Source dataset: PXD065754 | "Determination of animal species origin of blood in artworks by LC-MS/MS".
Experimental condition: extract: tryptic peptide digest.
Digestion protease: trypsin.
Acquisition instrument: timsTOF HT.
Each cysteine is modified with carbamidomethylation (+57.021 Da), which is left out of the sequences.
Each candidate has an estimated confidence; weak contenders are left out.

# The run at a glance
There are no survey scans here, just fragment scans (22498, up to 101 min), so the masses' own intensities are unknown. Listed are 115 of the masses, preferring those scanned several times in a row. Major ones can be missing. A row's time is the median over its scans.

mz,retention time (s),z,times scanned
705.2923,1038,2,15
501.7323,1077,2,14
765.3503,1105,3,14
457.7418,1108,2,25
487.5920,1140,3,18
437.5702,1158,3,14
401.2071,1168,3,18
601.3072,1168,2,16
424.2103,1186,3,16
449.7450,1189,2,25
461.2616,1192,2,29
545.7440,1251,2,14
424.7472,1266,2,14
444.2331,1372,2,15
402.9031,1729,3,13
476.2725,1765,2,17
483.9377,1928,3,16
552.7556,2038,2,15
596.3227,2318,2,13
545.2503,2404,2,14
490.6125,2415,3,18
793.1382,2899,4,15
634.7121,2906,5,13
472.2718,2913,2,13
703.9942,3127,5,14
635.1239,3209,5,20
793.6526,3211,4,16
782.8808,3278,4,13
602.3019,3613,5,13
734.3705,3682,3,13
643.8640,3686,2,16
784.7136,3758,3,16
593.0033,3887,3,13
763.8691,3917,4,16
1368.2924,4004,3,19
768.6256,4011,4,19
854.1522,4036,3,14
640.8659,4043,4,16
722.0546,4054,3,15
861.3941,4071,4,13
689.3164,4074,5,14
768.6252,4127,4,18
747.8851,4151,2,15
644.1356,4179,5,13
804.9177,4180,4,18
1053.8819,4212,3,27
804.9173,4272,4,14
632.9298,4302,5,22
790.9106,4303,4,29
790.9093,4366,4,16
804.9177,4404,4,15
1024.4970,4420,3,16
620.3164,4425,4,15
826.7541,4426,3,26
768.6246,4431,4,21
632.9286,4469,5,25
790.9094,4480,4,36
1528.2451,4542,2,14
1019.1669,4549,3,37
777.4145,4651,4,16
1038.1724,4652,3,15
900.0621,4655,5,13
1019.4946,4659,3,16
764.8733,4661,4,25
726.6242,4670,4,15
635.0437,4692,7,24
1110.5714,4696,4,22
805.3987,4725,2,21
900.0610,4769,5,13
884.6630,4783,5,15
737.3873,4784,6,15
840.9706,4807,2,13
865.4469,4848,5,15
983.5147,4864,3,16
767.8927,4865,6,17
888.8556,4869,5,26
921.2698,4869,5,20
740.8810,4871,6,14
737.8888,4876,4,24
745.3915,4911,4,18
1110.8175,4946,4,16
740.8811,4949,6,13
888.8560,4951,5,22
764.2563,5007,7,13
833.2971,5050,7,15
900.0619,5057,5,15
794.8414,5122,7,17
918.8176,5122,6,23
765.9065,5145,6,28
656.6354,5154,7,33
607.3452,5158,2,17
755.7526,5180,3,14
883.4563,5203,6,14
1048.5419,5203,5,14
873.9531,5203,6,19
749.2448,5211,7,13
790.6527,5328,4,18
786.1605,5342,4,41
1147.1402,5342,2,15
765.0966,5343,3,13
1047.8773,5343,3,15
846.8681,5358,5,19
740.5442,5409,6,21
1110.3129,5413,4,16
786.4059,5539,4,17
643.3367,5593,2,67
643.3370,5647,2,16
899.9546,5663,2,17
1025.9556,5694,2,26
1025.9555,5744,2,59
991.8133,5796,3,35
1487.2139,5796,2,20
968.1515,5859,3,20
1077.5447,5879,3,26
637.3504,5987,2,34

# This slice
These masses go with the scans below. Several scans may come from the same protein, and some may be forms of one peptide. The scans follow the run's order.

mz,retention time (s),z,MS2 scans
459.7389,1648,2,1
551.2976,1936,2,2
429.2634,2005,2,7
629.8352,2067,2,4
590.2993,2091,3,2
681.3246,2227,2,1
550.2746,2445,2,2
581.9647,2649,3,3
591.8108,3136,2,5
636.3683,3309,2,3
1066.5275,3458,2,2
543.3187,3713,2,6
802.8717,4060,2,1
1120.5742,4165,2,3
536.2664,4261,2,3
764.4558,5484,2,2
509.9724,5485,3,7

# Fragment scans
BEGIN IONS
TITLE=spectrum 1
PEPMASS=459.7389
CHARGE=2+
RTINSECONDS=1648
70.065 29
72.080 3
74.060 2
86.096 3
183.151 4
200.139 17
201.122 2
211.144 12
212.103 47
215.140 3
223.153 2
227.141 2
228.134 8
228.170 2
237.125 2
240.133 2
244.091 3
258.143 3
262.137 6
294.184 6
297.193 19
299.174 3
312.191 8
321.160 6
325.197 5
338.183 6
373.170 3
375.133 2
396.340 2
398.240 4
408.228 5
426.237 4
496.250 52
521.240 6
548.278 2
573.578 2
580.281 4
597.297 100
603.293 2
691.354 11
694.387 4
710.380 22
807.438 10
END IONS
Peaks accounted for:
y2 +DK	262.137
y4 +MQ	521.240
y6 +AV	691.354
b2 +NL	228.134
b3 +A	299.174
b4 +V	398.240
y3-NH3	373.170
a2	200.139
immonium V	72.080
immonium L/I	86.096
Sequences that fit:
* NLAVMQDK (prob. 90%)
Protein: Spectrin alpha, erythrocytic 1 (SPTA1, A0ABI7X200)

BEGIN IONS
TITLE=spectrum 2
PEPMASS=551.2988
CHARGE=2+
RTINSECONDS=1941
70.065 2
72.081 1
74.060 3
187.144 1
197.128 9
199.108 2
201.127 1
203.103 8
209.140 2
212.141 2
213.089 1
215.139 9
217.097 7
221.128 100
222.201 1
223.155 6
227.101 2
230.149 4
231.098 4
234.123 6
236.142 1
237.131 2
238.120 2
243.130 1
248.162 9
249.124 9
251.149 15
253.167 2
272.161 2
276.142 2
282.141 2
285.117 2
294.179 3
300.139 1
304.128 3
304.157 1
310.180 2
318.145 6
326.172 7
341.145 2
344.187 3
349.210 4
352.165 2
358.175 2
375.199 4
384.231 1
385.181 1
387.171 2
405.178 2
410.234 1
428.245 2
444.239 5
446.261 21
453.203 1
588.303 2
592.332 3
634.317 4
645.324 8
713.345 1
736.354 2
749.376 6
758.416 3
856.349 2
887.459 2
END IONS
Peaks accounted for:
y2 +ER	304.157
y3 +A	375.199
y5 +NV	588.303
y6 +G	645.324
y7 +L	758.416
y8 +E	887.459
y8++	444.239
b2 +IT	215.139
b3 +E	344.187
y3-NH3	358.175
b2-H2O	197.128
b3-H2O	326.172
a2	187.144
immonium V	72.081
immonium T	74.060
Sequences that fit:
* ITELGNVAER (prob. 99%)
Protein: Spectrin alpha, erythrocytic 1 (SPTA1, A0ABI7X200)

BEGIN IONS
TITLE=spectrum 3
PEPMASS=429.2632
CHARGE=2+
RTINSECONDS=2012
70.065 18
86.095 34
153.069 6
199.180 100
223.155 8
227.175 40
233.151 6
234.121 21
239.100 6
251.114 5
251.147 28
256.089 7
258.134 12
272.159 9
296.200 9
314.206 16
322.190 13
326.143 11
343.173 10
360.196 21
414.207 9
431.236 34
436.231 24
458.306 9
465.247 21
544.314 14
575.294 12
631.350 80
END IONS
Peaks accounted for:
y3 +GQR	360.196
y4 +A	431.236
y5 +L	544.314
y6 +S	631.350
b2 +LL	227.175
b3 +S	314.206
y3-NH3	343.173
y4-NH3	414.207
b3-H2O	296.200
a2	199.180
int SLA	272.159
immonium L/I	86.095
Sequences that fit:
* LLSLAGQR (prob. 98%)
Protein: Spectrin alpha, erythrocytic 1 (SPTA1, A0ABI7X200)

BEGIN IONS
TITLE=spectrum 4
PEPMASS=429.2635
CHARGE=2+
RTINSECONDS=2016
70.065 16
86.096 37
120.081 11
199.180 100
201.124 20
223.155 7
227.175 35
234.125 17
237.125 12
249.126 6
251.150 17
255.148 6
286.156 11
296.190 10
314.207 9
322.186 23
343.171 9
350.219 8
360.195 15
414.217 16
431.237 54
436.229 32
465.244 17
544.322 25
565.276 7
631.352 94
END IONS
Same precursor as scan 3 and at about the same time. Shared peaks include that scan's b2, b3, y3, y4, y5 and y6.
Peaks accounted for:
y3 +GQR	360.195
y4 +A	431.237
y5 +L	544.322
y6 +S	631.352
b2 +LL	227.175
b3 +S	314.207
y3-NH3	343.171
a2	199.180
int LS	201.124
immonium L/I	86.096
Sequences that fit:
* LLSLAGQR (prob. 98%)
Protein: Spectrin alpha, erythrocytic 1 (SPTA1, A0ABI7X200)

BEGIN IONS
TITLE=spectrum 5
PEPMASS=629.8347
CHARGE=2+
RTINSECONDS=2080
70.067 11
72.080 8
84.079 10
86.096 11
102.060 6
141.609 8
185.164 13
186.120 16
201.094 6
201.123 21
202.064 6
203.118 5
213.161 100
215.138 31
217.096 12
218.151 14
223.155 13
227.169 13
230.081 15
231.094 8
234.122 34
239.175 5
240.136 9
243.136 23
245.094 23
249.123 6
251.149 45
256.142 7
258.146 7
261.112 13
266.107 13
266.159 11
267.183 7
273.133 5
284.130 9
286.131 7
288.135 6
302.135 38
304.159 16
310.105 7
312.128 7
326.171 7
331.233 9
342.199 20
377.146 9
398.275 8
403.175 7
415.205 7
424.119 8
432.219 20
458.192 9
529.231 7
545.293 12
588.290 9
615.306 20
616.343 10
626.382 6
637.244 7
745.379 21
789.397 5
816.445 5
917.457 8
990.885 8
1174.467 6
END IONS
Peaks accounted for:
y2 +ER	304.159
y3 +Q	432.219
y4 +I	545.293
y5 +A	616.343
y6 +E	745.379
y8 +TA	917.457
b2 +VL	213.161
b3 +E	342.199
a2	185.164
int ETA	302.135
immonium V	72.080
immonium L/I	86.096
Sequences that fit:
* VLETAEAIQER (prob. 99%)
Protein: Spectrin alpha, erythrocytic 1 (SPTA1, A0ABI7X200)

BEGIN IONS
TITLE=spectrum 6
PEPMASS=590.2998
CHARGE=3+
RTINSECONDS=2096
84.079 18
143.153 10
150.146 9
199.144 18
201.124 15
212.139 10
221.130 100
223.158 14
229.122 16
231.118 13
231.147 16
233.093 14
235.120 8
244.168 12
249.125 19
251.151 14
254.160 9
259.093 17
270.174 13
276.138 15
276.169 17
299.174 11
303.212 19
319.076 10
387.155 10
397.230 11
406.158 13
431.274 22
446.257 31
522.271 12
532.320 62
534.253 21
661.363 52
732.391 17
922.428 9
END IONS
Peaks accounted for:
y2 +KR	303.212
y3 +Q	431.274
y4 +T	532.320
y5 +E	661.363
b2 +KF	276.169
b4 +EE	534.253
int FEE	406.158
immonium K-NH3	84.079
Sequences that fit:
* KFEEFQADLETQKR (prob. 90%)
Protein: Spectrin alpha, erythrocytic 1 (SPTA1, A0ABI7X200)

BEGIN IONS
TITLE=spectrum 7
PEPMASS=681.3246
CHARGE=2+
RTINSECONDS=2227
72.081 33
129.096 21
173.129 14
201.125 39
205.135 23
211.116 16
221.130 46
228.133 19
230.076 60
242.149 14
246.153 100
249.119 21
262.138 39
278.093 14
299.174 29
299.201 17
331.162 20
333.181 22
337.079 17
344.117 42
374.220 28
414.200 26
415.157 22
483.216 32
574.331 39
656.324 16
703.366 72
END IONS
Peaks accounted for:
y2 +AR	246.153
y3 +Q	374.220
y5 +SL	574.331
y6 +E	703.366
b3 +ALN	299.174
b4 +D	414.200
Sequences that fit:
* ALNDNMESLQAR (prob. 99%)
Protein: Spectrin alpha, erythrocytic 1 (SPTA1, A0ABI7X200)

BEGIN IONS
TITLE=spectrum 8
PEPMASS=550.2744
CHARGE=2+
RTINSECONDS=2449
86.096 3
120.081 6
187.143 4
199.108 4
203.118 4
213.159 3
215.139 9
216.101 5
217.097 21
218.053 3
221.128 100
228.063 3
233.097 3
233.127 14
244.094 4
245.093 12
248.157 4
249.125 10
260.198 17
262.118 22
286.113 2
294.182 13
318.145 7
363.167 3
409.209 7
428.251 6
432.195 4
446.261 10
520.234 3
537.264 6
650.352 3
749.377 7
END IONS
Peaks accounted for:
y2 +FK	294.182
y3 +D	409.209
y4 +Q	537.264
y5 +I	650.352
b2 +FN	262.118
b3 +T	363.167
b2-NH3	245.093
immonium L/I	86.096
immonium F	120.081
Sequences that fit:
* FNTSIQDFK (prob. 99%)
Protein: Spectrin alpha, erythrocytic 1 (SPTA1, A0ABI7X200)

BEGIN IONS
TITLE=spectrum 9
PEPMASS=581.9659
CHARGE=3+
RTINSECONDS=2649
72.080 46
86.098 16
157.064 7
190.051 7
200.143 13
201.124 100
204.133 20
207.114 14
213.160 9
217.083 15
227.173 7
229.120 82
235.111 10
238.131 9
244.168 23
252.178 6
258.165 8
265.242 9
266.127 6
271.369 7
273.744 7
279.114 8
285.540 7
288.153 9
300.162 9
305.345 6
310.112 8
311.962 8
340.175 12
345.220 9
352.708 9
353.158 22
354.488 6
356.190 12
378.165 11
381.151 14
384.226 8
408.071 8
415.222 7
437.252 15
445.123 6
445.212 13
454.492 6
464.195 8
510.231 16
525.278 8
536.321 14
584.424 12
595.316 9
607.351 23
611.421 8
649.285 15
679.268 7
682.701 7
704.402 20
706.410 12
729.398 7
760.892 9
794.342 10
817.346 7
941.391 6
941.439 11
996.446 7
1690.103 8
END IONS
Peaks accounted for:
y3 +YVR	437.252
y4 +V	536.321
y5 +A	607.351
y6 +P	704.402
y6++	352.708
b2 +VE	229.120
b8	794.342
a2	201.124
int DHQ	381.151
immonium V	72.080
Sequences that fit:
* VEAGDHQGFVPAVYVR (prob. 90%)
Protein: Spectrin alpha, erythrocytic 1 (SPTA1, A0ABI7X200)

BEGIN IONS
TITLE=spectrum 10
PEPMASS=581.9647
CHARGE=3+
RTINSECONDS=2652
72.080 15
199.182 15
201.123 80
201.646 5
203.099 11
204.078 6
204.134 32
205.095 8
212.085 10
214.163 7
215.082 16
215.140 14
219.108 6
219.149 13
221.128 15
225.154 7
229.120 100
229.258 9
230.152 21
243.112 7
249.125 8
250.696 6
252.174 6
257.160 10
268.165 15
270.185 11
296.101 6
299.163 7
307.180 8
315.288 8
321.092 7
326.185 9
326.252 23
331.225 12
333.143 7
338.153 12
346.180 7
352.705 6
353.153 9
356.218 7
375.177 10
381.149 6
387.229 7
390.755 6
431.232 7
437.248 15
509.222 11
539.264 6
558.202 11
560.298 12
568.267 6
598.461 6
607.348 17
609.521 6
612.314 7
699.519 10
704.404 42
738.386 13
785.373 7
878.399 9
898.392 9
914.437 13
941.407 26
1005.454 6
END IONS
Same precursor as scan 9 and at about the same time. Recurring here: scan 9's b2, y3, y5, y6 and y6++.
Peaks accounted for:
y3 +YVR	437.248
y5 +AV	607.348
y6 +P	704.404
y6++	352.705
b2 +VE	229.120
b9	941.407
b15++	785.373
y2-NH3	257.160
a2	201.123
int VPA	268.165
int DHQ	381.149
immonium V	72.080
Sequences that fit:
* VEAGDHQGFVPAVYVR (prob. 90%)
Protein: Spectrin alpha, erythrocytic 1 (SPTA1, A0ABI7X200)

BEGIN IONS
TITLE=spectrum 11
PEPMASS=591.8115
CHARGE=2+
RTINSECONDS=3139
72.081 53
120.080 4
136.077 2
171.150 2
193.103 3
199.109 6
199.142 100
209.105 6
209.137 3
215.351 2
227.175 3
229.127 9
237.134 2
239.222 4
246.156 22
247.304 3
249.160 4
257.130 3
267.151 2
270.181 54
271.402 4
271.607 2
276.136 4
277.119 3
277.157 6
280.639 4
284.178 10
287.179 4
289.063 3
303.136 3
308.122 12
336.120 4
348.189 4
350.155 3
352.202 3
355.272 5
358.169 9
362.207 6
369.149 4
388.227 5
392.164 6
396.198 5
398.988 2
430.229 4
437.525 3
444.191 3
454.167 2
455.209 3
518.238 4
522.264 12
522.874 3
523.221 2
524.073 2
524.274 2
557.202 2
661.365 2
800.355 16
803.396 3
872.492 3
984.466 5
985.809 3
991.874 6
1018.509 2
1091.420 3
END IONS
Peaks accounted for:
y2 +AR	246.156
y4 +FE	522.264
y6 +YD	800.355
y8 +AL	984.466
b2 +VV	199.142
b3 +A	270.181
b6 +LYD	661.365
y2-NH3	229.127
y3-NH3	358.169
y6-NH3++	392.164
a2	171.150
int FE	277.119
int ALY	348.189
immonium V	72.081
immonium F	120.080
immonium Y	136.077
Sequences that fit:
* VVALYDFEAR (prob. 95%)
Protein: Spectrin alpha, erythrocytic 1 (SPTA1, A0ABI7X200)

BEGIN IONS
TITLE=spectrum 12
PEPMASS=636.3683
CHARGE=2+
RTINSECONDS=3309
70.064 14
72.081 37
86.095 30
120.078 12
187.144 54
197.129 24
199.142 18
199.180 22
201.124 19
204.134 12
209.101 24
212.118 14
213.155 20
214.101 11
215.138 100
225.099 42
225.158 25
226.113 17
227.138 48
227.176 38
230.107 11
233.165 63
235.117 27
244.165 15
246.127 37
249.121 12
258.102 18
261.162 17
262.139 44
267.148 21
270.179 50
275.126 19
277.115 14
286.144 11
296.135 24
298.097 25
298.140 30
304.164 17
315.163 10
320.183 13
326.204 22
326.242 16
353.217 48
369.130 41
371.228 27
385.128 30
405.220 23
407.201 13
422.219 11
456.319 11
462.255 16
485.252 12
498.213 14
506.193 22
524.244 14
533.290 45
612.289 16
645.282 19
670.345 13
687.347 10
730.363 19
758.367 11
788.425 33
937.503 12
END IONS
Peaks accounted for:
y2 +ER	304.164
y7	788.425
b3 +GVL	270.179
b4 +T	371.228
b4-H2O	353.217
immonium V	72.081
immonium L/I	86.095
Sequences that fit:
* GVLTLGNSLIER (prob. 90%)
Protein: Spectrin alpha, erythrocytic 1 (SPTA1, A0ABI7X200)
Probably co-isolated: FLSHCLLVTLACHHPAEFTPAVHASLDK, 5+, precursor 635.12. Ions: b2 261.162, y2 262.139, y4 462.255, b4 485.252, y5 533.290, b5 645.282, b6 758.367

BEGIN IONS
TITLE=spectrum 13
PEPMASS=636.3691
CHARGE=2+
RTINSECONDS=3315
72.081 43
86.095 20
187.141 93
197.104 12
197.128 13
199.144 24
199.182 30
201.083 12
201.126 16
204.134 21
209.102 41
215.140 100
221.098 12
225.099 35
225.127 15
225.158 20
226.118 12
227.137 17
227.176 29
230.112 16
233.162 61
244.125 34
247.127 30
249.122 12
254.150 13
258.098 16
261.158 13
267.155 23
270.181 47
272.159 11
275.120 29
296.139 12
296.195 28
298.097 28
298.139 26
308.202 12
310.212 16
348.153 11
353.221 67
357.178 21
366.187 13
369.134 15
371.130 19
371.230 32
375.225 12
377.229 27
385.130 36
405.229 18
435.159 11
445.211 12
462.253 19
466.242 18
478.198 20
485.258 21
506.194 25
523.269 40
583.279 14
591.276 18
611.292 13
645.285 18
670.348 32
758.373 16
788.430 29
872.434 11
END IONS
Same precursor as scan 12 and at about the same time. Shared peaks include that scan's b3, b4 and y7.
Peaks accounted for:
y7	788.430
b3 +GVL	270.181
b4 +T	371.230
b4-H2O	353.221
immonium V	72.081
immonium L/I	86.095
Sequences that fit:
* GVLTLGNSLIER (prob. 90%)
Protein: Spectrin alpha, erythrocytic 1 (SPTA1, A0ABI7X200)
Probably co-isolated: FLSHCLLVTLACHHPAEFTPAVHASLDK, 5+, precursor 635.12. Ions: b2 261.158, y3 375.225, y4 462.253, b5 645.285, y6 670.348

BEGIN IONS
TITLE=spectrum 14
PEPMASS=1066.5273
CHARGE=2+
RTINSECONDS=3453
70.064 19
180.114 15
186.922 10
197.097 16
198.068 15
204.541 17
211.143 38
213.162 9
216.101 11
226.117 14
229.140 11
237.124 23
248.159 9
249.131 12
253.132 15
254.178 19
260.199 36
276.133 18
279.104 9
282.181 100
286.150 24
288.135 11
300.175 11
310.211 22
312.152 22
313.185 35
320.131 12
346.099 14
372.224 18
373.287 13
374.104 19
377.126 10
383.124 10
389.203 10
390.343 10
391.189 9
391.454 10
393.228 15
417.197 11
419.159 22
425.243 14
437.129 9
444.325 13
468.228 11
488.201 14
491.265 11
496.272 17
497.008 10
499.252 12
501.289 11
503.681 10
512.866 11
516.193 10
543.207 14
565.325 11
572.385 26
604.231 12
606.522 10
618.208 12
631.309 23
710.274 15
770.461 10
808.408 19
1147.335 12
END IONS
Peaks accounted for:
y2 +LK	260.199
y3 +L	373.287
y4 +A	444.325
y6 +AG	572.385
b3 +API	282.181
b8-NH3	808.408
int PIVD	425.243
immonium P	70.064
Sequences that fit:
* APIVDNTNYGADEEAAGALLK (prob. 90%)
Protein: Spectrin alpha, erythrocytic 1 (SPTA1, A0ABI7X200)

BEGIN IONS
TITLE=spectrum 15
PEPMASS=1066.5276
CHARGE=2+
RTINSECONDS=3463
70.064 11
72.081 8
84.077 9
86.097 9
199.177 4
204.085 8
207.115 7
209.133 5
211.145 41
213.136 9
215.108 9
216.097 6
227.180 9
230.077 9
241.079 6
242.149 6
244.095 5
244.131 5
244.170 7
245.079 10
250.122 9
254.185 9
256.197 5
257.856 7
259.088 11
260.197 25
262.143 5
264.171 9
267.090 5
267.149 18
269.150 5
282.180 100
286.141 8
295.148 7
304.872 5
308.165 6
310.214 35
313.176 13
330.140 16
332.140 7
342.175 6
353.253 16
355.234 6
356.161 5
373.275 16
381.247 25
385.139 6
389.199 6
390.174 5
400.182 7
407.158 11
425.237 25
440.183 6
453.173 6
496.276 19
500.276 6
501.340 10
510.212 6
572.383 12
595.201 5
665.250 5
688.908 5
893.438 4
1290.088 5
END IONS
The same precursor as scan 14 and at about the same time. The peaks in common include scan 14's b3, y2 and y6.
Peaks accounted for:
y2 +LK	260.197
y3 +L	373.275
y5 +GA	501.340
y6 +A	572.383
b3 +API	282.180
b4 +V	381.247
b5 +D	496.276
b3-H2O	264.171
a3	254.185
a4	353.253
int GAL	242.149
int PIV	310.214
int NTN	330.140
int GALL	355.234
int YGAD	407.158
int PIVD	425.237
immonium P	70.064
immonium V	72.081
immonium L/I	86.097
Sequences that fit:
* APIVDNTNYGADEEAAGALLK (prob. 90%)
Protein: Spectrin alpha, erythrocytic 1 (SPTA1, A0ABI7X200)

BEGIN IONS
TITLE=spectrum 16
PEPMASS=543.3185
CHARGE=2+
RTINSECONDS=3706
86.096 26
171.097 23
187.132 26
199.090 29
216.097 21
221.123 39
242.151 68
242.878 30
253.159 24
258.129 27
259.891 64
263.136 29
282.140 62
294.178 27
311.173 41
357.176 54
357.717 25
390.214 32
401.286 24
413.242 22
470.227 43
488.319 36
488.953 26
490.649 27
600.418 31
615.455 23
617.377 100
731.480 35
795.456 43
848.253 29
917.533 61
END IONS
Peaks accounted for:
y3 +LLR	401.286
y4 +S	488.319
b3 +GLA	242.151
b4 +D	357.176
immonium L/I	86.096
Sequences that fit:
* GLADIQSLLR (prob. 60%)
Protein: Spectrin alpha, erythrocytic 1 (SPTA1, A0ABI7X200), if the peptide is right

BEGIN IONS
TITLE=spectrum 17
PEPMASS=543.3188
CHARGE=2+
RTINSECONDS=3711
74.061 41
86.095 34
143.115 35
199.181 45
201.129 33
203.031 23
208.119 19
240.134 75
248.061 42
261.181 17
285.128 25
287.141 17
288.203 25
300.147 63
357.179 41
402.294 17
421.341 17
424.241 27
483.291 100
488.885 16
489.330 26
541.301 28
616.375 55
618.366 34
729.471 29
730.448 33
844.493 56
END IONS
Peaks accounted for:
y2 +LR	288.203
y5 +QSL	616.375
y6 +I	729.471
y7 +D	844.493
b4	357.179
immonium L/I	86.095
Sequences that fit:
* GLADIQSLLR (prob. 80%)
Protein: Spectrin alpha, erythrocytic 1 (SPTA1, A0ABI7X200), if the peptide is right

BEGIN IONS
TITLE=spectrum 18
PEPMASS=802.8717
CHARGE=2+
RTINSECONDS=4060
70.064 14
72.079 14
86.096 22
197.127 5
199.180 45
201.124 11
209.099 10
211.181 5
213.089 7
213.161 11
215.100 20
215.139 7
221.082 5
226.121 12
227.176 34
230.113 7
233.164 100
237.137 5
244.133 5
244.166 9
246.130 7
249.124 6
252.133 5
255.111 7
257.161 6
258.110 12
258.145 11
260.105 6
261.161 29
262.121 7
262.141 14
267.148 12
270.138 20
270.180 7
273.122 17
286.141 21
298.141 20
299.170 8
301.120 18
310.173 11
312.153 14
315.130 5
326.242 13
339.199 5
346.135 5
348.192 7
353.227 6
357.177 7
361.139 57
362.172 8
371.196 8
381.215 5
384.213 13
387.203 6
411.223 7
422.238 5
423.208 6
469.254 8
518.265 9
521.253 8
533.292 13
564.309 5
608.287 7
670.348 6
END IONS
Peaks accounted for:
y4	521.253
y5 +S	608.287
b2 +FL	261.161
b3 +S	348.192
a2	233.164
int LSG	258.145
immonium L/I	86.096
Sequences that fit:
* FLSDYEELSGWMK (prob. 45%)
Protein: Spectrin alpha, erythrocytic 1 (SPTA1, A0ABI7X200), if the peptide is right

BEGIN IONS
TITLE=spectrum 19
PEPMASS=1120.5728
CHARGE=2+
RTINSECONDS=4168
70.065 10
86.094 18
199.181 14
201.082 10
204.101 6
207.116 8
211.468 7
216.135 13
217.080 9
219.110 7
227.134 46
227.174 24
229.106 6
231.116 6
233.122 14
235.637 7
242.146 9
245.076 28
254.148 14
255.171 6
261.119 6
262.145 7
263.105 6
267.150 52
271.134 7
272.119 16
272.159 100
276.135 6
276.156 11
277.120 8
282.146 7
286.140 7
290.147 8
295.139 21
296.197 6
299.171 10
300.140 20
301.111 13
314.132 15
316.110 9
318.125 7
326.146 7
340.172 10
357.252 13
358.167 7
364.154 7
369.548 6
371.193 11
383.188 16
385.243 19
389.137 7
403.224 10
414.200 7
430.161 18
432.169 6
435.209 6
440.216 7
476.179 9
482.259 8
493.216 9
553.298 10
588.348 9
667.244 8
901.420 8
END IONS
Peaks accounted for:
y2 +DR	290.147
y3 +L	403.224
b3 +SAL	272.159
b4 +I	385.243
b3-H2O	254.148
b5-NH3	482.259
b6-NH3	553.298
a4	357.252
int DVA	286.140
int INA	299.171
int PTD	314.132
int GEAL	371.193
int INAD	414.200
immonium P	70.065
immonium L/I	86.094
Sequences that fit:
* SALINADELPTDVAGGEALLDR (prob. 60%)
Protein: Spectrin alpha, erythrocytic 1 (SPTA1, A0ABI7X200), if the peptide is right

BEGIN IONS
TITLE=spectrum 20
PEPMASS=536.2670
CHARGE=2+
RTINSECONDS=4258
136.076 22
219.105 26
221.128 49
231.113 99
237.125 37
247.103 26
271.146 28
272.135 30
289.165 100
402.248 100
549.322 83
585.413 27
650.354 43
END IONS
Peaks accounted for:
y2 +NR	289.165
y3 +L	402.248
y4 +F	549.322
y5 +T	650.354
y2-NH3	272.135
a2	231.113
immonium Y	136.076
Sequences that fit:
* (pyro)-QFYTFLNR (prob. 99%)
Protein: Spectrin alpha, erythrocytic 1 (SPTA1, A0ABI7X200)

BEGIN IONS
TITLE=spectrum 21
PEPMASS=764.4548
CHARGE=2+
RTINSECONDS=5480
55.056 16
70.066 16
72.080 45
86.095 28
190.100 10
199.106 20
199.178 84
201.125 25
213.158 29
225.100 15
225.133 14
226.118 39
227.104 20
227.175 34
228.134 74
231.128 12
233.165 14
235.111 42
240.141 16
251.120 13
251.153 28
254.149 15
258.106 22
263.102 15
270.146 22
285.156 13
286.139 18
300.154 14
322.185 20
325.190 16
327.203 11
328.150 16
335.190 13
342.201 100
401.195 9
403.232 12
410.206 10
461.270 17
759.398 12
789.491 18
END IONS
Peaks accounted for:
y2 +FR	322.185
y6	789.491
b2 +LI	227.175
b3 +D	342.201
a2	199.178
immonium L/I	86.095
Sequences that fit:
* LIDFLHLLQLFR (prob. 85%)
Protein: Spectrin alpha, erythrocytic 1 (SPTA1, A0ABI7X200)

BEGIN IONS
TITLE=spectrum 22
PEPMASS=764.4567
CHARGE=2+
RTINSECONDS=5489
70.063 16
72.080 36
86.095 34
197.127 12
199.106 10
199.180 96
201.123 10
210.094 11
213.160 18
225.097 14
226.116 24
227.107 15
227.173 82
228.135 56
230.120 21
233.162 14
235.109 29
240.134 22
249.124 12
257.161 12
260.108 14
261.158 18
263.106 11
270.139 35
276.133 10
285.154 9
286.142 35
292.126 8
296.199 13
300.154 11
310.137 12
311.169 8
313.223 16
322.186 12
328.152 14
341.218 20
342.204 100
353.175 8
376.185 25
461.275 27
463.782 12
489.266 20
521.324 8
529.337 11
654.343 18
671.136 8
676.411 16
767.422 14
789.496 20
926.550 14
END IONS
Same precursor as scan 21 and at about the same time. Recurring here: scan 21's b2, b3, y2 and y6.
Peaks accounted for:
y2 +FR	322.186
y5 +LQL	676.411
y6 +L	789.496
y7 +H	926.550
y7++	463.782
b2 +LI	227.173
b3 +D	342.204
b4 +F	489.266
a2	199.180
a4	461.275
int IDF	376.185
immonium L/I	86.095
Sequences that fit:
* LIDFLHLLQLFR (prob. 99%)
Protein: Spectrin alpha, erythrocytic 1 (SPTA1, A0ABI7X200)

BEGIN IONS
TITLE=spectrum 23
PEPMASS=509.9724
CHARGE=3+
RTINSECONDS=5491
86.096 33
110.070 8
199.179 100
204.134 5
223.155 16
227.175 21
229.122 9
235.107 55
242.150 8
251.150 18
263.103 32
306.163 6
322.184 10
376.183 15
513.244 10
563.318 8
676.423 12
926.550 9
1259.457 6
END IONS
The same neutral mass as scan 22, in a different charge state and at about the same time. Recurring here: that scan's b2, y2, y5 and y7.
Peaks accounted for:
y2 +FR	322.184
y5 +LQL	676.423
y7 +HL	926.550
b2 +LI	227.175
a2	199.179
int LH-CO	223.155
int DF-CO	235.107
int LQ	242.150
int LH	251.150
int DF	263.103
int DFLH	513.244
immonium L/I	86.096
immonium H	110.070
Sequences that fit:
* LIDFLHLLQLFR (prob. 90%)
Protein: Spectrin alpha, erythrocytic 1 (SPTA1, A0ABI7X200)

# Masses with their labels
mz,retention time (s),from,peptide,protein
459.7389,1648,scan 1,NLAVMQDK,SPTA1
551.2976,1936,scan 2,ITELGNVAER,SPTA1
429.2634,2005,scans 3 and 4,LLSLAGQR,SPTA1
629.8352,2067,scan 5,VLETAEAIQER,SPTA1
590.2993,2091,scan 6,KFEEFQADLETQKR,SPTA1
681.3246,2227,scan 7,ALNDNMESLQAR,SPTA1
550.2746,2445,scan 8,FNTSIQDFK,SPTA1
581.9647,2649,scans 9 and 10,VEAGDHQGFVPAVYVR,SPTA1
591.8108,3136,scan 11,VVALYDFEAR,SPTA1
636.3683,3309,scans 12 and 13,GVLTLGNSLIER,SPTA1
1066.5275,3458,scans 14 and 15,APIVDNTNYGADEEAAGALLK,SPTA1
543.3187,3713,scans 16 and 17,GLADIQSLLR (uncertain),"SPTA1, if the peptide is right"
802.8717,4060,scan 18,FLSDYEELSGWMK (only a guess),"SPTA1, if the peptide is right"
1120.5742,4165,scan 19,SALINADELPTDVAGGEALLDR (uncertain),"SPTA1, if the peptide is right"
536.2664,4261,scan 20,(pyro)-QFYTFLNR,SPTA1
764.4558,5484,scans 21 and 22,LIDFLHLLQLFR,SPTA1
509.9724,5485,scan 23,LIDFLHLLQLFR,SPTA1

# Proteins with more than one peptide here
- Scans 1, 2, 3, 4, 5, 6, 7, 8, 9, 10, 11, 12, 13, 14, 15, 20, 21, 22 and 23: 13 peptides of Spectrin alpha, erythrocytic 1 (SPTA1, A0ABI7X200). These scans cover residues 8-18, 190-203, 240-247, 303-310, 780-791, 895-906, 938-958, 1001-1010, 1036-1051, 1309-1316, 1469-1478, 1576-1587 and 1631-1639 of its 2436 residues. Scans 16, 17, 18 and 19 may belong here too.